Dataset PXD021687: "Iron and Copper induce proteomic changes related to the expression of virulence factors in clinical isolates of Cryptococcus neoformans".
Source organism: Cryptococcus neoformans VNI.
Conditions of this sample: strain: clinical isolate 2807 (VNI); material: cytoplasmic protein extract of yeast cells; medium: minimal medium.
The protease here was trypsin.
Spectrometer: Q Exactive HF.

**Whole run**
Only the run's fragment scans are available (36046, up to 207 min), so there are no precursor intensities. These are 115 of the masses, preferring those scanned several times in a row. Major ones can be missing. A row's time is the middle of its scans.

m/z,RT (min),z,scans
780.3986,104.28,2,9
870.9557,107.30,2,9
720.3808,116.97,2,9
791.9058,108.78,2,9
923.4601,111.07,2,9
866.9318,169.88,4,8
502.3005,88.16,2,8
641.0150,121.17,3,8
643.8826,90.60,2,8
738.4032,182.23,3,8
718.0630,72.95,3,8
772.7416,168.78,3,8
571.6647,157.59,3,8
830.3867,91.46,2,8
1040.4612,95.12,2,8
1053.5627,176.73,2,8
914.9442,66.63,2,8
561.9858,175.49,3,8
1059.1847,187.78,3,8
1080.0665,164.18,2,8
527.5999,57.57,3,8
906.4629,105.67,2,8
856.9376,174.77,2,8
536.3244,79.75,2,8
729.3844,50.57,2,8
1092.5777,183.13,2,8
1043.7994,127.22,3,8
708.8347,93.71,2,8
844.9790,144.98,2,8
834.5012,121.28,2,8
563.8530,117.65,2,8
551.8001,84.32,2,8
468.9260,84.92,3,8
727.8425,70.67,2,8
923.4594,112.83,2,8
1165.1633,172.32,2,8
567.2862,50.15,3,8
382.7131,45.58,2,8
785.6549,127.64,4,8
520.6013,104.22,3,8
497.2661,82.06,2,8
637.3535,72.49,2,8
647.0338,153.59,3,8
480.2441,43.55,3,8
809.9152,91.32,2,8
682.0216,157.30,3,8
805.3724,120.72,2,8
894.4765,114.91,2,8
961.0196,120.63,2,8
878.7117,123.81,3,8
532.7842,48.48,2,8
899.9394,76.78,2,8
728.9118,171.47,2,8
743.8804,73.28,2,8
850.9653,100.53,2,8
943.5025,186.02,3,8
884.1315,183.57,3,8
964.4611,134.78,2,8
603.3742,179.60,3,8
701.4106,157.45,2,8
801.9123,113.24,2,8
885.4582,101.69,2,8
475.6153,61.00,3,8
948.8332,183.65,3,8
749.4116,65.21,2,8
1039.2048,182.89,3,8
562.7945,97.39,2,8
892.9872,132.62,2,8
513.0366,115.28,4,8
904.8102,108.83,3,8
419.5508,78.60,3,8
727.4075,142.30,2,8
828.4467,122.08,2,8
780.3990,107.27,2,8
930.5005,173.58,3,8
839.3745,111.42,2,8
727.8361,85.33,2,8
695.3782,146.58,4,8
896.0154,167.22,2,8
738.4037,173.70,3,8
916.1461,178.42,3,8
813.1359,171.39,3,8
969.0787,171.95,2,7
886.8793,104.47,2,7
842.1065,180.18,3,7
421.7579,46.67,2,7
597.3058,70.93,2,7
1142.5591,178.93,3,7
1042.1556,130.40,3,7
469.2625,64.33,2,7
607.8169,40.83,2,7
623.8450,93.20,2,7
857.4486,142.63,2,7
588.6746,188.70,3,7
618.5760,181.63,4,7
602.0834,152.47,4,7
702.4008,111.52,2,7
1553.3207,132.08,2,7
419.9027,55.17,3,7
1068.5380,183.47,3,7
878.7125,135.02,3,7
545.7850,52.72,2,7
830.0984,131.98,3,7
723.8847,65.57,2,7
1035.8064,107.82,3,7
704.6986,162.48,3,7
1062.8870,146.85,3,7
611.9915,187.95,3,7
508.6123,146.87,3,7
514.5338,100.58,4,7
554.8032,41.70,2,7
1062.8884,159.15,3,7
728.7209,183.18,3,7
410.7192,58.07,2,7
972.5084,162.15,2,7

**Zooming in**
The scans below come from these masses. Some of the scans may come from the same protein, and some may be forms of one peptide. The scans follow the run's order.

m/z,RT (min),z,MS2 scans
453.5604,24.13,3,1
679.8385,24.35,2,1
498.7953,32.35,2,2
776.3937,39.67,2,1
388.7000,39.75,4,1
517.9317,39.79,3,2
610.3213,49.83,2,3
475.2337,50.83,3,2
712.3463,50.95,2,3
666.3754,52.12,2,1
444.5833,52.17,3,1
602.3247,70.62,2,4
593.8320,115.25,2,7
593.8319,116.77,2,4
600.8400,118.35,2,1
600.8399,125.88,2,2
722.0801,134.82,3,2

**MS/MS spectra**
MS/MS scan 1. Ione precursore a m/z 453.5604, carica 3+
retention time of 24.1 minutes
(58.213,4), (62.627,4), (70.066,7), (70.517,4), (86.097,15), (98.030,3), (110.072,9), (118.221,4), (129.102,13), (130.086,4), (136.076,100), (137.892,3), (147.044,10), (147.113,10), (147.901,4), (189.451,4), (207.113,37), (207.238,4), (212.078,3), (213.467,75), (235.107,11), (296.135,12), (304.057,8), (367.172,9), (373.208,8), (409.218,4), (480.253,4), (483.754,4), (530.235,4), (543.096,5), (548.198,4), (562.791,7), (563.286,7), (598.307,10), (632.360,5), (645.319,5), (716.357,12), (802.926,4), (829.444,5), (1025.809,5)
Interpretation: YASAHIAASNPEK
Conf.: confident
Other possibilities: none in contention
From: Large subunit ribosomal protein L22 (CNAG_06447, J9VZ02)
Labelled peaks: 136.076 Y immonium, 207.113 a2, 86.097 L/I immonium, 129.102 y1-H2O, 716.357 y7, 296.135 internal SAH, 235.107 b2, 598.307 y12++, 147.113 y1, 367.172 internal ASAH, 110.072 H immonium, 373.208 y3, 70.066 P immonium, 562.791 y11++, 645.319 y6, 829.444 y8, 530.235 b5, 483.754 y9++, 409.218 internal SAHI, 130.086 y1-NH3

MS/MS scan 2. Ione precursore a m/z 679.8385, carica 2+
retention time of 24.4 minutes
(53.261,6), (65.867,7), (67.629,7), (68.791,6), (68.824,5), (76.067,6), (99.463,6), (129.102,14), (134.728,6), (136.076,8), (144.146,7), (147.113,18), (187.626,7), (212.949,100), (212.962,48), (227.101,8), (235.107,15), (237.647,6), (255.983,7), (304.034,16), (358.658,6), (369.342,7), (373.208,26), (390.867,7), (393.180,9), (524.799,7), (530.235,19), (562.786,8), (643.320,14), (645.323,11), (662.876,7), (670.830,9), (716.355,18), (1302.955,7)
Same neutral mass as scan 1, in a different charge state and at about the same time. Shared peaks include that scan's b2, b5, y1, y3, y6, y7 and y11++.
Interpretation: YASAHIAASNPEK
Conf.: confident
Other possibilities: none in contention
From: Large subunit ribosomal protein L22 (CNAG_06447, J9VZ02)
Labelled peaks: 373.208 y3, 530.235 b5, 716.355 y7, 147.113 y1, 235.107 b2, 643.320 b6, 129.102 y1-H2O, 645.323 y6, 393.180 b4, 670.830 prec-H2O++, 136.076 Y immonium, 562.786 y11++

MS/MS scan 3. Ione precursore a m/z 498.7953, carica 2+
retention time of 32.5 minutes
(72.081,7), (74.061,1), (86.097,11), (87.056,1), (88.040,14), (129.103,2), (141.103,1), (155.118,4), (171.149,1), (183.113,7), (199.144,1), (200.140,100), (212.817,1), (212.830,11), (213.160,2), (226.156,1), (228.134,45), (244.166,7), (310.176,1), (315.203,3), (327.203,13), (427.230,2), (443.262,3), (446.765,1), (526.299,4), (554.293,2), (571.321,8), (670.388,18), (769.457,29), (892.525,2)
Interpretation: NIVVQQAPK
Conf.: confident
Other possibilities: none in contention
From: Large subunit ribosomal protein L22 (CNAG_06447, J9VZ02)
Labelled peaks: 200.140 a2, 228.134 b2, 769.457 y7, 670.388 y6, 327.203 b3, 86.097 L/I immonium, 571.321 y5, 244.166 y2, 72.081 V immonium, 315.203 y3, 443.262 y4, 427.230 internal VQQA, 554.293 y5-NH3, 129.103 y1-H2O, 213.160 internal IV, 171.149 internal VV-CO, 310.176 b3-NH3, 199.144 internal VV, 87.056 a1, 226.156 y2-H2O

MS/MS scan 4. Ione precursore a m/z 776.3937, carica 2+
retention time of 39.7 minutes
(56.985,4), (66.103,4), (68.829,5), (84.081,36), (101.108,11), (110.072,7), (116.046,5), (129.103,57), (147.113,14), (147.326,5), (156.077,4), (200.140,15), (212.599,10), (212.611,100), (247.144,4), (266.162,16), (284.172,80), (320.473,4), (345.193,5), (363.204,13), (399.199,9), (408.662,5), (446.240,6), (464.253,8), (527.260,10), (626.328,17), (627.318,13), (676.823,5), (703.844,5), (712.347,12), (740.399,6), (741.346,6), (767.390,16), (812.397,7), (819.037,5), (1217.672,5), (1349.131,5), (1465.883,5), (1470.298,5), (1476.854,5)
Interpretation: KAYTYLADVQDHK
Conf.: confident
Other possibilities: none in contention
From: Large subunit ribosomal protein L22 (CNAG_06447, J9VZ02)
Labelled peaks: 284.172 y2, 129.103 y1-H2O, 84.081 K-NH3 immonium, 626.328 y5, 767.390 prec-H2O++, 266.162 y2-H2O, 200.140 b2, 147.113 y1, 363.204 b3, 627.318 b5, 712.347 y12++, 101.108 a1, 527.260 y4, 399.199 y3, 464.253 b4, 812.397 y7, 110.072 H immonium, 740.399 b6, 446.240 b4-H2O, 741.346 y6, 345.193 b3-H2O, 676.823 y11++

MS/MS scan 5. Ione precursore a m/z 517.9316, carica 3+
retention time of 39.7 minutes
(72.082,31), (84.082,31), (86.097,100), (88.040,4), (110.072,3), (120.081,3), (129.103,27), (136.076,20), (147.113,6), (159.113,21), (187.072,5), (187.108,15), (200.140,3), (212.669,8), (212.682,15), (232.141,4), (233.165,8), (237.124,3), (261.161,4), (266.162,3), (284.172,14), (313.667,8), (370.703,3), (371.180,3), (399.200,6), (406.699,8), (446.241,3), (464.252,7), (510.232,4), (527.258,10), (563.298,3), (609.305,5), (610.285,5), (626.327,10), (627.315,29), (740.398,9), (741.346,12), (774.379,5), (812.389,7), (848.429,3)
The same neutral mass as scan 4, at another charge and at about the same time. Recurring here: that scan's b5, b6, y1, y2, y3, y4, y5 and y7.
Interpretation: KAYTYLADVQDHK
Conf.: confident
Other possibilities: none in contention
From: Large subunit ribosomal protein L22 (CNAG_06447, J9VZ02)
Labelled peaks: 86.097 L/I immonium, 84.082 K-NH3 immonium, 72.082 V immonium, 627.315 b5, 129.103 y1-H2O, 136.076 Y immonium, 284.172 y2, 527.258 y4, 626.327 y5, 740.398 b6, 406.699 y7++, 313.667 y5++, 812.389 y7, 464.252 b4, 399.200 y3, 147.113 y1, 187.072 internal AD, 609.305 b5-H2O, 610.285 b5-NH3, 88.040 D immonium, 510.232 y4-NH3, 371.180 y6++, 200.140 b2, 110.072 H immonium, 266.162 y2-H2O, 370.703 b6++, 446.241 b4-H2O

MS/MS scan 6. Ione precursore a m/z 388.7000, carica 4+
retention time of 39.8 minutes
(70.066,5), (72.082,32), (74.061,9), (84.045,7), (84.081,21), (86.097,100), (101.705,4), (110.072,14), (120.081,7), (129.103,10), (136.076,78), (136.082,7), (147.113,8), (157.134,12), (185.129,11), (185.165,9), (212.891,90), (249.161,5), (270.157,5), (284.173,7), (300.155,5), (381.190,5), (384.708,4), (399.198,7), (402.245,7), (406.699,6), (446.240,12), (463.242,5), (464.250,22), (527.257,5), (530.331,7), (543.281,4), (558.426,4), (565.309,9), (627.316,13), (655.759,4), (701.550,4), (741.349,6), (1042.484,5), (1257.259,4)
The same neutral mass as scan 4, at another charge and at about the same time. Shared peaks include that scan's b4, b5, y1, y2, y3, y4 and y6.
Interpretation: KAYTYLADVQDHK
Conf.: confident
Other possibilities: none in contention
From: Large subunit ribosomal protein L22 (CNAG_06447, J9VZ02)
Labelled peaks: 86.097 L/I immonium, 136.076 Y immonium, 72.082 V immonium, 464.250 b4, 84.081 K-NH3 immonium, 110.072 H immonium, 627.316 b5, 157.134 internal LA-CO, 446.240 b4-H2O, 185.129 internal LA, 129.103 y1-H2O, 74.061 y1++, 147.113 y1, 84.045 Q-NH3 immonium, 399.198 y3, 284.173 y2, 741.349 y6, 406.699 y7++, 300.155 internal LAD, 463.242 y8++, 527.257 y4, 381.190 y3-H2O

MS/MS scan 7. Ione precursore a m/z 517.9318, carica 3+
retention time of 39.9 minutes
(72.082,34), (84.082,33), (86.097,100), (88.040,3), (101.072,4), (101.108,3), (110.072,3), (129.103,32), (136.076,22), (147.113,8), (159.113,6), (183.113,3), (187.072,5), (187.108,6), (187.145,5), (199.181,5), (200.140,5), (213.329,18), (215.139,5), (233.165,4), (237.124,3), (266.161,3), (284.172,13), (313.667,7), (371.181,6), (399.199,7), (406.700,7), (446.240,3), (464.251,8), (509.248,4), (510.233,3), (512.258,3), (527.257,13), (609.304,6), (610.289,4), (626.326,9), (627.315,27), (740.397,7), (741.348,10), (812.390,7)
Same precursor as scan 5 and at about the same time. The peaks in common include scan 5's y2, y3, y4, y5, y5++, y6++, y7 and y7++.
Interpretation: KAYTYLADVQDHK
Conf.: confident
Other possibilities: none in contention
From: Large subunit ribosomal protein L22 (CNAG_06447, J9VZ02)
Labelled peaks: 86.097 L/I immonium, 72.082 V immonium, 84.082 K-NH3 immonium, 129.103 y1-H2O, 627.315 b5, 136.076 Y immonium, 284.172 y2, 527.257 y4, 741.348 y6, 626.326 y5, 464.251 b4, 147.113 y1, 812.390 y7, 740.397 b6, 313.667 y5++, 399.199 y3, 406.700 y7++, 371.181 y6++, 609.304 b5-H2O, 200.140 b2, 187.072 internal AD, 610.289 b5-NH3, 509.248 y4-H2O, 101.072 Q immonium, 510.233 y4-NH3, 446.240 b4-H2O, 110.072 H immonium, 266.161 y2-H2O, 512.258 prec-NH3+++, 88.040 D immonium, 183.113 b2-NH3, 101.108 a1

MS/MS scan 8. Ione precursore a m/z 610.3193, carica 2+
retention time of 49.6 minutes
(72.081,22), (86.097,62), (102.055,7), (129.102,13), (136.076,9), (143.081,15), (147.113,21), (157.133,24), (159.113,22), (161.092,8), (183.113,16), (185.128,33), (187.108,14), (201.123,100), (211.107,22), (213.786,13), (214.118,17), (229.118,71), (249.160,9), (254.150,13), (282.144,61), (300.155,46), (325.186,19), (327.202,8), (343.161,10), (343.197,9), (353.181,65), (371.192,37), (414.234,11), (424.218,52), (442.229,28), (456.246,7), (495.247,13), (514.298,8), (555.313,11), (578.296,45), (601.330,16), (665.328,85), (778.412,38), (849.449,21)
Interpretation: EVAAALSGM[Oxidation]NLK
Conf.: confident
Other possibilities: none in contention
From: Large subunit ribosomal protein L22 (CNAG_06447, J9VZ02)
Labelled peaks: 201.123 a2, 665.328 y6, 229.118 b2, 353.181 b4-H2O, 86.097 L/I immonium, 282.144 b3-H2O, 424.218 b5-H2O, 300.155 b3, 578.296 y5, 778.412 y7, 371.192 b4, 185.128 internal AL, 442.229 b5, 157.133 internal AL-CO, 211.107 b2-H2O, 72.081 V immonium, 147.113 y1, 849.449 y8, 214.118 internal AAA, 601.330 y6-CH4SO, 143.081 internal AA, 129.102 y1-H2O, 555.313 b6, 414.234 a5, 343.197 a4, 327.202 internal AAAL, 514.298 y5-CH4SO, 102.055 a1

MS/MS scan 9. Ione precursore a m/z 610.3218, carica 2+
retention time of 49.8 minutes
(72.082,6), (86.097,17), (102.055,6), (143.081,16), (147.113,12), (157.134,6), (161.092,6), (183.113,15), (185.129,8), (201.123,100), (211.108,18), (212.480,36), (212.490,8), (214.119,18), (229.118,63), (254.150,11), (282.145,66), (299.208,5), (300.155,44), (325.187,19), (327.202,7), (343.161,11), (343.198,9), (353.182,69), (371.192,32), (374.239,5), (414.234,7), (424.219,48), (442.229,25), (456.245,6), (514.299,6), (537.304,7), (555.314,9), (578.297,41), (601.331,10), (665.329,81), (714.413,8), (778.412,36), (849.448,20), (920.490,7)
Same precursor as scan 8 and at about the same time. Recurring here: that scan's b4, b5, b6, y1, y5, y6, y7 and y8.
Interpretation: EVAAALSGM[Oxidation]NLK
Conf.: confident
Other possibilities: none in contention
From: Large subunit ribosomal protein L22 (CNAG_06447, J9VZ02)
Labelled peaks: 201.123 a2, 665.329 y6, 353.182 b4-H2O, 282.145 b3-H2O, 229.118 b2, 424.219 b5-H2O, 300.155 b3, 578.297 y5, 778.412 y7, 371.192 b4, 442.229 b5, 849.448 y8, 211.108 b2-H2O, 214.119 internal AAA, 86.097 L/I immonium, 143.081 internal AA, 147.113 y1, 601.331 y6-CH4SO, 555.314 b6, 343.198 a4, 185.129 internal AL, 714.413 y7-CH4SO, 414.234 a5, 537.304 b6-H2O, 920.490 y9, 327.202 internal AAAL, 514.299 y5-CH4SO, 102.055 a1, 157.134 internal AL-CO, 72.082 V immonium, 374.239 y3

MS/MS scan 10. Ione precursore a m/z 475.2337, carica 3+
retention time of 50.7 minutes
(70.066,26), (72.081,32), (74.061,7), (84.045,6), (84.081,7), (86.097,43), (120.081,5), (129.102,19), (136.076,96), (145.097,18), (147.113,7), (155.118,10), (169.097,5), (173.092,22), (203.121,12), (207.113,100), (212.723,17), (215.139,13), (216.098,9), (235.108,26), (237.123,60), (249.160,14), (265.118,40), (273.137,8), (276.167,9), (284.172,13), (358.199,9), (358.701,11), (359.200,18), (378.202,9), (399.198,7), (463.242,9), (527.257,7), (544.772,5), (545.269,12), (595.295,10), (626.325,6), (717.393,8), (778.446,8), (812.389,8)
Against scan 6, the neutral mass is about 128.09 Da lighter. Recurring here: scan 6's y1, y1++, y2, y3, y4 and y8++.
Interpretation: AYTYLADVQDHK
Conf.: confident
Other possibilities: none in contention
From: Large subunit ribosomal protein L22 (CNAG_06447, J9VZ02)
Labelled peaks: 207.113 a2, 136.076 Y immonium, 237.123 internal YT-CO, 86.097 L/I immonium, 265.118 internal YT, 72.081 V immonium, 235.108 b2, 129.102 y1-H2O, 284.172 y2, 595.295 y10++, 378.202 internal TYL, 463.242 y8++, 812.389 y7, 147.113 y1, 84.081 K-NH3 immonium, 527.257 y4, 74.061 y1++, 399.198 y3, 84.045 Q-NH3 immonium, 626.325 y5, 544.772 y9++

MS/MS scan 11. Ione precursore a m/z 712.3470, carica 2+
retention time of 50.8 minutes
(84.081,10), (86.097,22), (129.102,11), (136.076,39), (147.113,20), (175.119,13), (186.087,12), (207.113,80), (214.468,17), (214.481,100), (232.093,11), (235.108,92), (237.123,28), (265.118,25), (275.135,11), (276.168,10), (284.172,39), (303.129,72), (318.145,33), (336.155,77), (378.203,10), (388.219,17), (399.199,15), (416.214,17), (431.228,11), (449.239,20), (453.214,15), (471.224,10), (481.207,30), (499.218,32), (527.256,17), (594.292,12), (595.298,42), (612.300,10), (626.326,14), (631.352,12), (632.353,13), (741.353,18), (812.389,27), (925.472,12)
Same neutral mass as scan 10, in a different charge state and at about the same time. Shared peaks include scan 10's b2, y1, y2, y3, y4, y5, y7 and y10++.
Interpretation: AYTYLADVQDHK
Conf.: confident
Other possibilities: none in contention
From: Large subunit ribosomal protein L22 (CNAG_06447, J9VZ02)
Labelled peaks: 235.108 b2, 207.113 a2, 336.155 b3, 595.298 y10++, 136.076 Y immonium, 284.172 y2, 318.145 b3-H2O, 499.218 b4, 481.207 b4-H2O, 237.123 internal YT-CO, 812.389 y7, 265.118 internal YT, 86.097 L/I immonium, 449.239 internal TYLA, 147.113 y1, 741.353 y6, 527.256 y4, 399.199 y3, 626.326 y5, 925.472 y8, 594.292 b5-H2O, 129.102 y1-H2O, 378.203 internal TYL, 612.300 b5, 471.224 a4, 84.081 K-NH3 immonium
Apparently also in the isolation window: SSGAISSTVSQQLR, 2+, precursor 710.87. Ions: 175.119 y1, 232.093 b3, 303.129 b4, 416.214 b5, 631.352 y5

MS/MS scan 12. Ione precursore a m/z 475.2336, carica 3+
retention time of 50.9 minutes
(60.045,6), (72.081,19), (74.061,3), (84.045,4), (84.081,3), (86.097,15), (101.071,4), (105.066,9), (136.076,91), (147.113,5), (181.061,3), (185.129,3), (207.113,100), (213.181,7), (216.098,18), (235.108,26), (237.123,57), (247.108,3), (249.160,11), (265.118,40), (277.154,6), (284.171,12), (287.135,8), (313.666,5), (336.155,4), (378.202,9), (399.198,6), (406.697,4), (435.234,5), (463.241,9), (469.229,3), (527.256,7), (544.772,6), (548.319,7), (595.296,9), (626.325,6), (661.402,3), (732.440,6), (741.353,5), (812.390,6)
Same precursor as scan 10 and at about the same time. Recurring here: scan 10's y2, y3, y4, y5, y7, y8++, y9++ and y10++.
Interpretation: AYTYLADVQDHK
Conf.: confident
Other possibilities: none in contention
From: Large subunit ribosomal protein L22 (CNAG_06447, J9VZ02)
Labelled peaks: 207.113 a2, 136.076 Y immonium, 237.123 internal YT-CO, 265.118 internal YT, 235.108 b2, 72.081 V immonium, 86.097 L/I immonium, 284.171 y2, 249.160 internal YL-CO, 595.296 y10++, 378.202 internal TYL, 463.241 y8++, 527.256 y4, 399.198 y3, 626.325 y5, 812.390 y7, 277.154 internal YL, 544.772 y9++, 741.353 y6, 147.113 y1, 313.666 y5++, 336.155 b3, 84.045 Q-NH3 immonium, 101.071 Q immonium, 406.697 y7++, 74.061 y1++, 247.108 internal YT-H2O, 84.081 K-NH3 immonium, 469.229 prec-H2O+++, 185.129 internal LA
Apparently also in the isolation window: SQAILPYR, 2+, precursor 474.27. Ions: 216.098 b2, 287.135 b3, 435.234 y3, 548.319 y4, 661.402 y5, 732.440 y6

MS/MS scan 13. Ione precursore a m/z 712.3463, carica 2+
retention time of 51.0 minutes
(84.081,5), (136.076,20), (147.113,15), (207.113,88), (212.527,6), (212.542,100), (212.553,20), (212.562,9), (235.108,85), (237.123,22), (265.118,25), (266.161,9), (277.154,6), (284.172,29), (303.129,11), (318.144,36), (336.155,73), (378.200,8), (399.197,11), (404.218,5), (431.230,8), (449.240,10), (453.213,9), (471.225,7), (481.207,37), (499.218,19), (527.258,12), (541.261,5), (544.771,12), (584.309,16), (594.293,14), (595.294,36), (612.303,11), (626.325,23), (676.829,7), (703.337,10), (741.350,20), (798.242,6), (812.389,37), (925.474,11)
The same neutral mass as scan 12, in a different charge state and at about the same time. Shared peaks include scan 12's y2, y3, y4, y5, y6, y7, y9++ and y10++.
Interpretation: AYTYLADVQDHK
Conf.: confident
Other possibilities: none in contention
From: Large subunit ribosomal protein L22 (CNAG_06447, J9VZ02)
Labelled peaks: 207.113 a2, 235.108 b2, 336.155 b3, 812.389 y7, 481.207 b4-H2O, 318.144 b3-H2O, 595.294 y10++, 284.172 y2, 265.118 internal YT, 626.325 y5, 237.123 internal YT-CO, 741.350 y6, 136.076 Y immonium, 499.218 b4, 584.309 a5, 147.113 y1, 594.293 b5-H2O, 544.771 y9++, 527.258 y4, 399.197 y3, 612.303 b5, 925.474 y8, 703.337 prec-H2O++, 449.240 internal TYLA, 266.161 y2-H2O, 378.200 internal TYL, 471.225 a4, 676.829 y11++, 277.154 internal YL, 541.261 internal YTYL, 84.081 K-NH3 immonium

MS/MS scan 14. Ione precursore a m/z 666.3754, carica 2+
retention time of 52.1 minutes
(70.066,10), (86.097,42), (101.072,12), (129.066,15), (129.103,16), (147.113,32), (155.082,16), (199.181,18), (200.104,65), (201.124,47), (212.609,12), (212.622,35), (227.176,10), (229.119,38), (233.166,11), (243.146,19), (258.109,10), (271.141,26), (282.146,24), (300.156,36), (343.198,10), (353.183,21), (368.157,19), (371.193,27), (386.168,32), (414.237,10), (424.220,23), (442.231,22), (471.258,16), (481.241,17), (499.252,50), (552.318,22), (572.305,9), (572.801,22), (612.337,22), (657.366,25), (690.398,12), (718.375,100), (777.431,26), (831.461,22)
Compared with scan 9, the neutral mass is about 112.11 Da heavier. Shared peaks include that scan's b2, b3, b4, b5 and y1. Shifted by that mass: scan 9's y5 to 690.398 (y6 here), y6 to 777.431 (y7 here).
Interpretation: EVAAALSGMNLKK
Conf.: fairly confident
Other possibilities: none in contention
From: Large subunit ribosomal protein L22 (CNAG_06447, J9VZ02)
Labelled peaks: 201.124 a2, 86.097 L/I immonium, 229.119 b2, 300.156 b3, 147.113 y1, 371.193 b4, 777.431 y7, 657.366 prec-H2O++, 282.146 b3-H2O, 424.220 b5-H2O, 442.231 b5, 552.318 y11++, 353.183 b4-H2O, 129.103 y1-H2O, 690.398 y6, 343.198 a4, 414.237 a5

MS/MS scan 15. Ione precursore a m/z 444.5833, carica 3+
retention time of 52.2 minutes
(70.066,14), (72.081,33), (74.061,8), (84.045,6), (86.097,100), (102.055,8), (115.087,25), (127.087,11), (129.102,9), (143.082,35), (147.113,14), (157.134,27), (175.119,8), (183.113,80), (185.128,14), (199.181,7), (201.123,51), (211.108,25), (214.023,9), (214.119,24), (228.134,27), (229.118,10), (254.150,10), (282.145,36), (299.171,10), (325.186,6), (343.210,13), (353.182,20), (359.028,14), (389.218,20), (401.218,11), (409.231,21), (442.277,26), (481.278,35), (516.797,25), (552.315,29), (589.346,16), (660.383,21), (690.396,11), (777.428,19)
Same neutral mass as scan 14, in a different charge state and at about the same time. The peaks in common include scan 14's b2, y1, y6, y7 and y11++.
Interpretation: EVAAALSGMNLKK
Conf.: confident
Other possibilities: none in contention
From: Large subunit ribosomal protein L22 (CNAG_06447, J9VZ02)
Labelled peaks: 86.097 L/I immonium, 201.123 a2, 282.145 b3-H2O, 143.082 internal AA, 481.278 y9++, 72.081 V immonium, 552.315 y11++, 157.134 internal AL-CO, 516.797 y10++, 115.087 internal AA-CO, 211.108 b2-H2O, 214.119 internal AAA, 389.218 y7++, 353.182 b4-H2O, 777.428 y7, 185.128 internal AL, 147.113 y1, 690.396 y6, 229.118 b2, 129.102 y1-H2O, 74.061 y1++, 102.055 a1, 84.045 E-H2O immonium
Apparently also in the isolation window: LNAFVAPR, 2+, precursor 444.26. Ions: 175.119 y1, 228.134 b2, 299.171 b3, 343.210 y3, 442.277 y4, 589.346 y5, 660.383 y6

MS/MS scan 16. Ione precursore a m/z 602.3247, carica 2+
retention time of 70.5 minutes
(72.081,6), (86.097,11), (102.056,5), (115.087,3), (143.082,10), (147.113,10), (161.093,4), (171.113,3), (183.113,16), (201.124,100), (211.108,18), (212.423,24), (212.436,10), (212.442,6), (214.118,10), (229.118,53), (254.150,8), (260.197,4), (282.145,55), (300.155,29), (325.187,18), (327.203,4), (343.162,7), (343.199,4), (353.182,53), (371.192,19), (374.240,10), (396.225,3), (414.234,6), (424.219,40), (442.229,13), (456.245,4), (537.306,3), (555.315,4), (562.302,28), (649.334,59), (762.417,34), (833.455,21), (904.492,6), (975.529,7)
Compared with scan 8, this peptide measures about 15.99 Da lighter. Shared peaks include scan 8's b2, b3, b4, b5, b6 and y1. Moved by the same mass: that scan's y5 to 562.302, y6 to 649.334, y7 to 762.417, y8 to 833.455.
Interpretation: EVAAALSGMNLK
Conf.: confident
Other possibilities: none in contention
From: Large subunit ribosomal protein L22 (CNAG_06447, J9VZ02)
Labelled peaks: 201.124 a2, 649.334 y6, 282.145 b3-H2O, 229.118 b2, 353.182 b4-H2O, 424.219 b5-H2O, 762.417 y7, 300.155 b3, 562.302 y5, 833.455 y8, 371.192 b4, 211.108 b2-H2O, 442.229 b5, 86.097 L/I immonium, 147.113 y1, 214.118 internal AAA, 143.082 internal AA, 374.240 y3, 975.529 y10, 72.081 V immonium, 904.492 y9, 414.234 a5, 102.056 a1, 260.197 y2, 555.315 b6, 343.199 a4, 327.203 internal AAAL, 537.306 b6-H2O, 115.087 internal AA-CO, 171.113 internal VA

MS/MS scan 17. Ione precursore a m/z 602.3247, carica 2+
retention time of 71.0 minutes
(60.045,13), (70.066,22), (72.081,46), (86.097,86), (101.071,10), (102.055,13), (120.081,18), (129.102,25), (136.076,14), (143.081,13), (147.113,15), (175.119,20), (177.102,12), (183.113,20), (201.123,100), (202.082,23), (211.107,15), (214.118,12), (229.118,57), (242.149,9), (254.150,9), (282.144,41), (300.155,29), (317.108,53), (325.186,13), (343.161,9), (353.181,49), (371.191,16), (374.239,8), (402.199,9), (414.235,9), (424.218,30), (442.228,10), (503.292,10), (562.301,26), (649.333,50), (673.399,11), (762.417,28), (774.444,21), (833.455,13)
The same precursor as scan 16. Shared peaks include that scan's b4, b5, y1, y3, y5, y6, y7 and y8.
Interpretation: EVAAALSGMNLK
Conf.: confident
Other possibilities: none in contention
From: Large subunit ribosomal protein L22 (CNAG_06447, J9VZ02)
Labelled peaks: 201.123 a2, 86.097 L/I immonium, 229.118 b2, 649.333 y6, 353.181 b4-H2O, 72.081 V immonium, 282.144 b3-H2O, 424.218 b5-H2O, 300.155 b3, 762.417 y7, 562.301 y5, 129.102 y1-H2O, 371.191 b4, 147.113 y1, 211.107 b2-H2O, 102.055 a1, 833.455 y8, 143.081 internal AA, 60.045 S immonium, 214.118 internal AAA, 442.228 b5, 242.149 internal VAA, 414.235 a5, 374.239 y3

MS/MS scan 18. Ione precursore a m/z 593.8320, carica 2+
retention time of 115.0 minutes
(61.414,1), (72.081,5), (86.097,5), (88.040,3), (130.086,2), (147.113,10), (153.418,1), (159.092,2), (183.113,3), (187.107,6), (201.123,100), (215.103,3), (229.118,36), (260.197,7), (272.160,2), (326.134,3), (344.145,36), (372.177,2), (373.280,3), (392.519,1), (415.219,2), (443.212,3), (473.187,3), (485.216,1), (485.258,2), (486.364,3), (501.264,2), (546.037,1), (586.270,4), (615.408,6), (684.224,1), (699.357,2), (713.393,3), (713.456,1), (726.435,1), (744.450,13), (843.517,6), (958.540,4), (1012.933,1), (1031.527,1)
Interpretation: DLDVEELIIK
Conf.: confident
Other possibilities: none in contention
From: Large subunit ribosomal protein L22 (CNAG_06447, J9VZ02)
Labelled peaks: 201.123 a2, 229.118 b2, 344.145 b3, 744.450 y6, 147.113 y1, 260.197 y2, 843.517 y7, 187.107 internal DV-CO, 615.408 y5, 86.097 L/I immonium, 72.081 V immonium, 958.540 y8, 88.040 a1, 373.280 y3, 443.212 b4, 215.103 internal DV, 326.134 b3-H2O, 486.364 y4, 473.187 internal DVEE, 485.258 internal EELI, 372.177 internal EEL, 130.086 y1-NH3, 415.219 a4, 726.435 y6-H2O

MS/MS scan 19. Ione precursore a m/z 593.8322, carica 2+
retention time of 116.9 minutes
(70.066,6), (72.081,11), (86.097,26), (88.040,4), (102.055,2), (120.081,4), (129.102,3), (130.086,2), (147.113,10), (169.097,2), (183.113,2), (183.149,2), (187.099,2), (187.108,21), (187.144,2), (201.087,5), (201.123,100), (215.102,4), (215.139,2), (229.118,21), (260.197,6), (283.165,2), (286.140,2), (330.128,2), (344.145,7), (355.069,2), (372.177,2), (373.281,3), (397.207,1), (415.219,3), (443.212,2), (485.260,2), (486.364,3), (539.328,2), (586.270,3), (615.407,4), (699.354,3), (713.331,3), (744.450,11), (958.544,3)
Same precursor as scan 18, but 2 min later. Recurring here: that scan's b4, y1, y2, y3, y4, y5, y6 and y8.
Interpretation: DLDVEELIIK
Conf.: confident
Other possibilities: none in contention
From: Large subunit ribosomal protein L22 (CNAG_06447, J9VZ02)
Labelled peaks: 201.123 a2, 86.097 L/I immonium, 229.118 b2, 187.108 internal DV-CO, 744.450 y6, 72.081 V immonium, 147.113 y1, 344.145 b3, 260.197 y2, 88.040 a1, 215.102 internal DV, 615.407 y5, 958.544 y8, 373.281 y3, 415.219 a4, 486.364 y4, 129.102 y1-H2O, 485.260 internal EELI, 443.212 b4, 130.086 y1-NH3, 372.177 internal EEL, 102.055 E immonium

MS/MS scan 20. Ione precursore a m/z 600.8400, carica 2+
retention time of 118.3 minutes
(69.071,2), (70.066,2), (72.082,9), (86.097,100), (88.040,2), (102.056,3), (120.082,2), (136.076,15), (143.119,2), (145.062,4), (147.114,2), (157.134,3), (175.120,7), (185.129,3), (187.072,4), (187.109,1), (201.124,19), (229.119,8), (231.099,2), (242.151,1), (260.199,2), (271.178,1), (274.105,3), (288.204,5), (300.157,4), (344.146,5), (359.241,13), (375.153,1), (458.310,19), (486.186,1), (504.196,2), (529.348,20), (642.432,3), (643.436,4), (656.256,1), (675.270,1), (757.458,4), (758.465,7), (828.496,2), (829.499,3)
Interpretation: DLDVE[Methyl]ELIIK
Conf.: doubtful
Other possibilities: DLDVEE[Methyl]LIIK - doubtful; SREANLEIIR - doubtful
From: Large subunit ribosomal protein L22 (CNAG_06447, J9VZ02), if the peptide is right
Labelled peaks, taking the likeliest candidate: 86.097 L/I immonium, 201.124 a2, 72.082 V immonium, 229.119 b2, 758.465 y6, 344.146 b3, 102.056 E immonium, 147.114 y1, 88.040 a1, 260.199 y2

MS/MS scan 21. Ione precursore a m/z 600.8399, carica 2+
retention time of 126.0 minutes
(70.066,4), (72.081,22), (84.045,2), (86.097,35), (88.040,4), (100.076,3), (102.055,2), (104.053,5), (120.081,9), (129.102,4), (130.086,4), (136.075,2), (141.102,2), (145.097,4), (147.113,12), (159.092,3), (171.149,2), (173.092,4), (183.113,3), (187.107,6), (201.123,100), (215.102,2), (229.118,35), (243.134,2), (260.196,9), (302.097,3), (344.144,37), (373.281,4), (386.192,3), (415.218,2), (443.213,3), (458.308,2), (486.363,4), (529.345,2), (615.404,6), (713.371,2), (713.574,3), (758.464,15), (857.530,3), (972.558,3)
Compared with scan 19, the neutral mass is about 14.02 Da heavier. The peaks in common include that scan's b2, b3, b4, y1, y2, y3, y4 and y5. Shifted by that mass: scan 19's y6 to 758.464, y8 to 972.558.
Interpretation: DLDVE[Methyl]ELIIK
Conf.: fairly confident
Other possibilities: none in contention
From: Large subunit ribosomal protein L22 (CNAG_06447, J9VZ02)
Labelled peaks: 201.123 a2, 344.144 b3, 86.097 L/I immonium, 229.118 b2, 72.081 V immonium, 758.464 y6, 147.113 y1, 260.196 y2, 187.107 internal DV-CO, 615.404 y5, 88.040 a1, 373.281 y3, 130.086 y1-NH3, 129.102 y1-H2O, 486.363 y4, 857.530 y7, 386.192 internal E[Methyl]EL, 443.213 b4, 972.558 y8, 215.102 internal DV, 415.218 a4, 243.134 internal VE[Methyl], 102.055 E immonium, 84.045 E-H2O immonium

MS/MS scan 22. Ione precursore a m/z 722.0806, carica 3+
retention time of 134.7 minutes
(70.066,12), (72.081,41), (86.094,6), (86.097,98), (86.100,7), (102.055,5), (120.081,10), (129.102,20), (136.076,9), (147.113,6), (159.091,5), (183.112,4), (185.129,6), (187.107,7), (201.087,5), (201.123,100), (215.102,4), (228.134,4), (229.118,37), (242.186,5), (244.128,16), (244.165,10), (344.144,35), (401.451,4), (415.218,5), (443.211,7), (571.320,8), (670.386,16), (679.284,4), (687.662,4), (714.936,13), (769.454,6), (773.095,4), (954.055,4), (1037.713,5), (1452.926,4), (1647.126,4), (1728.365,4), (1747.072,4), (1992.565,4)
Against scan 19, this peptide measures about 977.57 Da heavier. Recurring here: scan 19's b2, b3, b4 and y1.
Interpretation: DLDVEELIIKNIVVQQAPK
Conf.: fairly confident
Other possibilities: none in contention
From: Large subunit ribosomal protein L22 (CNAG_06447, J9VZ02)
Labelled peaks: 201.123 a2, 86.097 L/I immonium, 72.081 V immonium, 229.118 b2, 344.144 b3, 129.102 y1-H2O, 670.386 y6, 70.066 P immonium, 244.165 y2, 571.320 y5, 443.211 b4, 187.107 internal DV-CO, 147.113 y1, 769.454 y7, 102.055 E immonium, 242.186 internal IK, 415.218 a4, 215.102 internal DV, 228.134 internal NI

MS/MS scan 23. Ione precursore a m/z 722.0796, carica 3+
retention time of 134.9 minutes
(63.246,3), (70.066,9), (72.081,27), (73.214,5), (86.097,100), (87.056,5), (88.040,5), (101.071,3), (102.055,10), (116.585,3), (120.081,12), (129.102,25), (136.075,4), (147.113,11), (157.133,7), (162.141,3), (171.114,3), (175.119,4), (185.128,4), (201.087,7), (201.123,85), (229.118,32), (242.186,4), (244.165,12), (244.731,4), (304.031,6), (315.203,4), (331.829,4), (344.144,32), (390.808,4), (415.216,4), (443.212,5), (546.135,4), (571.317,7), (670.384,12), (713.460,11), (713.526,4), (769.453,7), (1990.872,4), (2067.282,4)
Same precursor as scan 22 and at about the same time. Recurring here: that scan's b2, b3, b4, y1, y2, y5, y6 and y7.
Interpretation: DLDVEELIIKNIVVQQAPK
Conf.: confident
Other possibilities: none in contention
From: Large subunit ribosomal protein L22 (CNAG_06447, J9VZ02)
Labelled peaks: 86.097 L/I immonium, 201.123 a2, 229.118 b2, 344.144 b3, 72.081 V immonium, 129.102 y1-H2O, 244.165 y2, 670.384 y6, 147.113 y1, 102.055 E immonium, 70.066 P immonium, 769.453 y7, 571.317 y5, 443.212 b4, 88.040 a1, 87.056 N immonium, 315.203 y3, 415.216 a4, 242.186 internal IK, 101.071 Q immonium

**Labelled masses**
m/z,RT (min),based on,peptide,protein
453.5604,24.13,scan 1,YASAHIAASNPEK,Large subunit ribosomal protein L22 (J9VZ02)
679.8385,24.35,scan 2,YASAHIAASNPEK,Large subunit ribosomal protein L22 (J9VZ02)
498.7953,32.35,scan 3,NIVVQQAPK,Large subunit ribosomal protein L22 (J9VZ02)
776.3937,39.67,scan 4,KAYTYLADVQDHK,Large subunit ribosomal protein L22 (J9VZ02)
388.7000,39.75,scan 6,KAYTYLADVQDHK,Large subunit ribosomal protein L22 (J9VZ02)
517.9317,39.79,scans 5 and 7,KAYTYLADVQDHK,Large subunit ribosomal protein L22 (J9VZ02)
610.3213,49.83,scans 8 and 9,EVAAALSGM[Oxidation]NLK,Large subunit ribosomal protein L22 (J9VZ02)
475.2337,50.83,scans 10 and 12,AYTYLADVQDHK,Large subunit ribosomal protein L22 (J9VZ02)
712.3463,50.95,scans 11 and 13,AYTYLADVQDHK,Large subunit ribosomal protein L22 (J9VZ02)
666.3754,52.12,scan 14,EVAAALSGMNLKK,Large subunit ribosomal protein L22 (J9VZ02)
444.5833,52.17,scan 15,EVAAALSGMNLKK,Large subunit ribosomal protein L22 (J9VZ02)
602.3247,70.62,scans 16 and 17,EVAAALSGMNLK,Large subunit ribosomal protein L22 (J9VZ02)
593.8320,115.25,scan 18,DLDVEELIIK,Large subunit ribosomal protein L22 (J9VZ02)
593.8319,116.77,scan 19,DLDVEELIIK,Large subunit ribosomal protein L22 (J9VZ02)
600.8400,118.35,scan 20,DLDVE[Methyl]ELIIK (only a guess),"Large subunit ribosomal protein L22 (J9VZ02), if the peptide is right"
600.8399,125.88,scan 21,DLDVE[Methyl]ELIIK,Large subunit ribosomal protein L22 (J9VZ02)
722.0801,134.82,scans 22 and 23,DLDVEELIIKNIVVQQAPK,Large subunit ribosomal protein L22 (J9VZ02)

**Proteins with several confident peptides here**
- Scans 1, 2, 3, 4, 5, 6, 7, 8, 9, 10, 11, 12, 13, 14, 15, 16, 17, 18, 19, 21, 22 and 23: 8 peptides of Large subunit ribosomal protein L22 (CNAG_06447, J9VZ02). These scans cover residues 4-16, 34-58 and 109-127 of its 182 residues. Scan 20 may belong here too.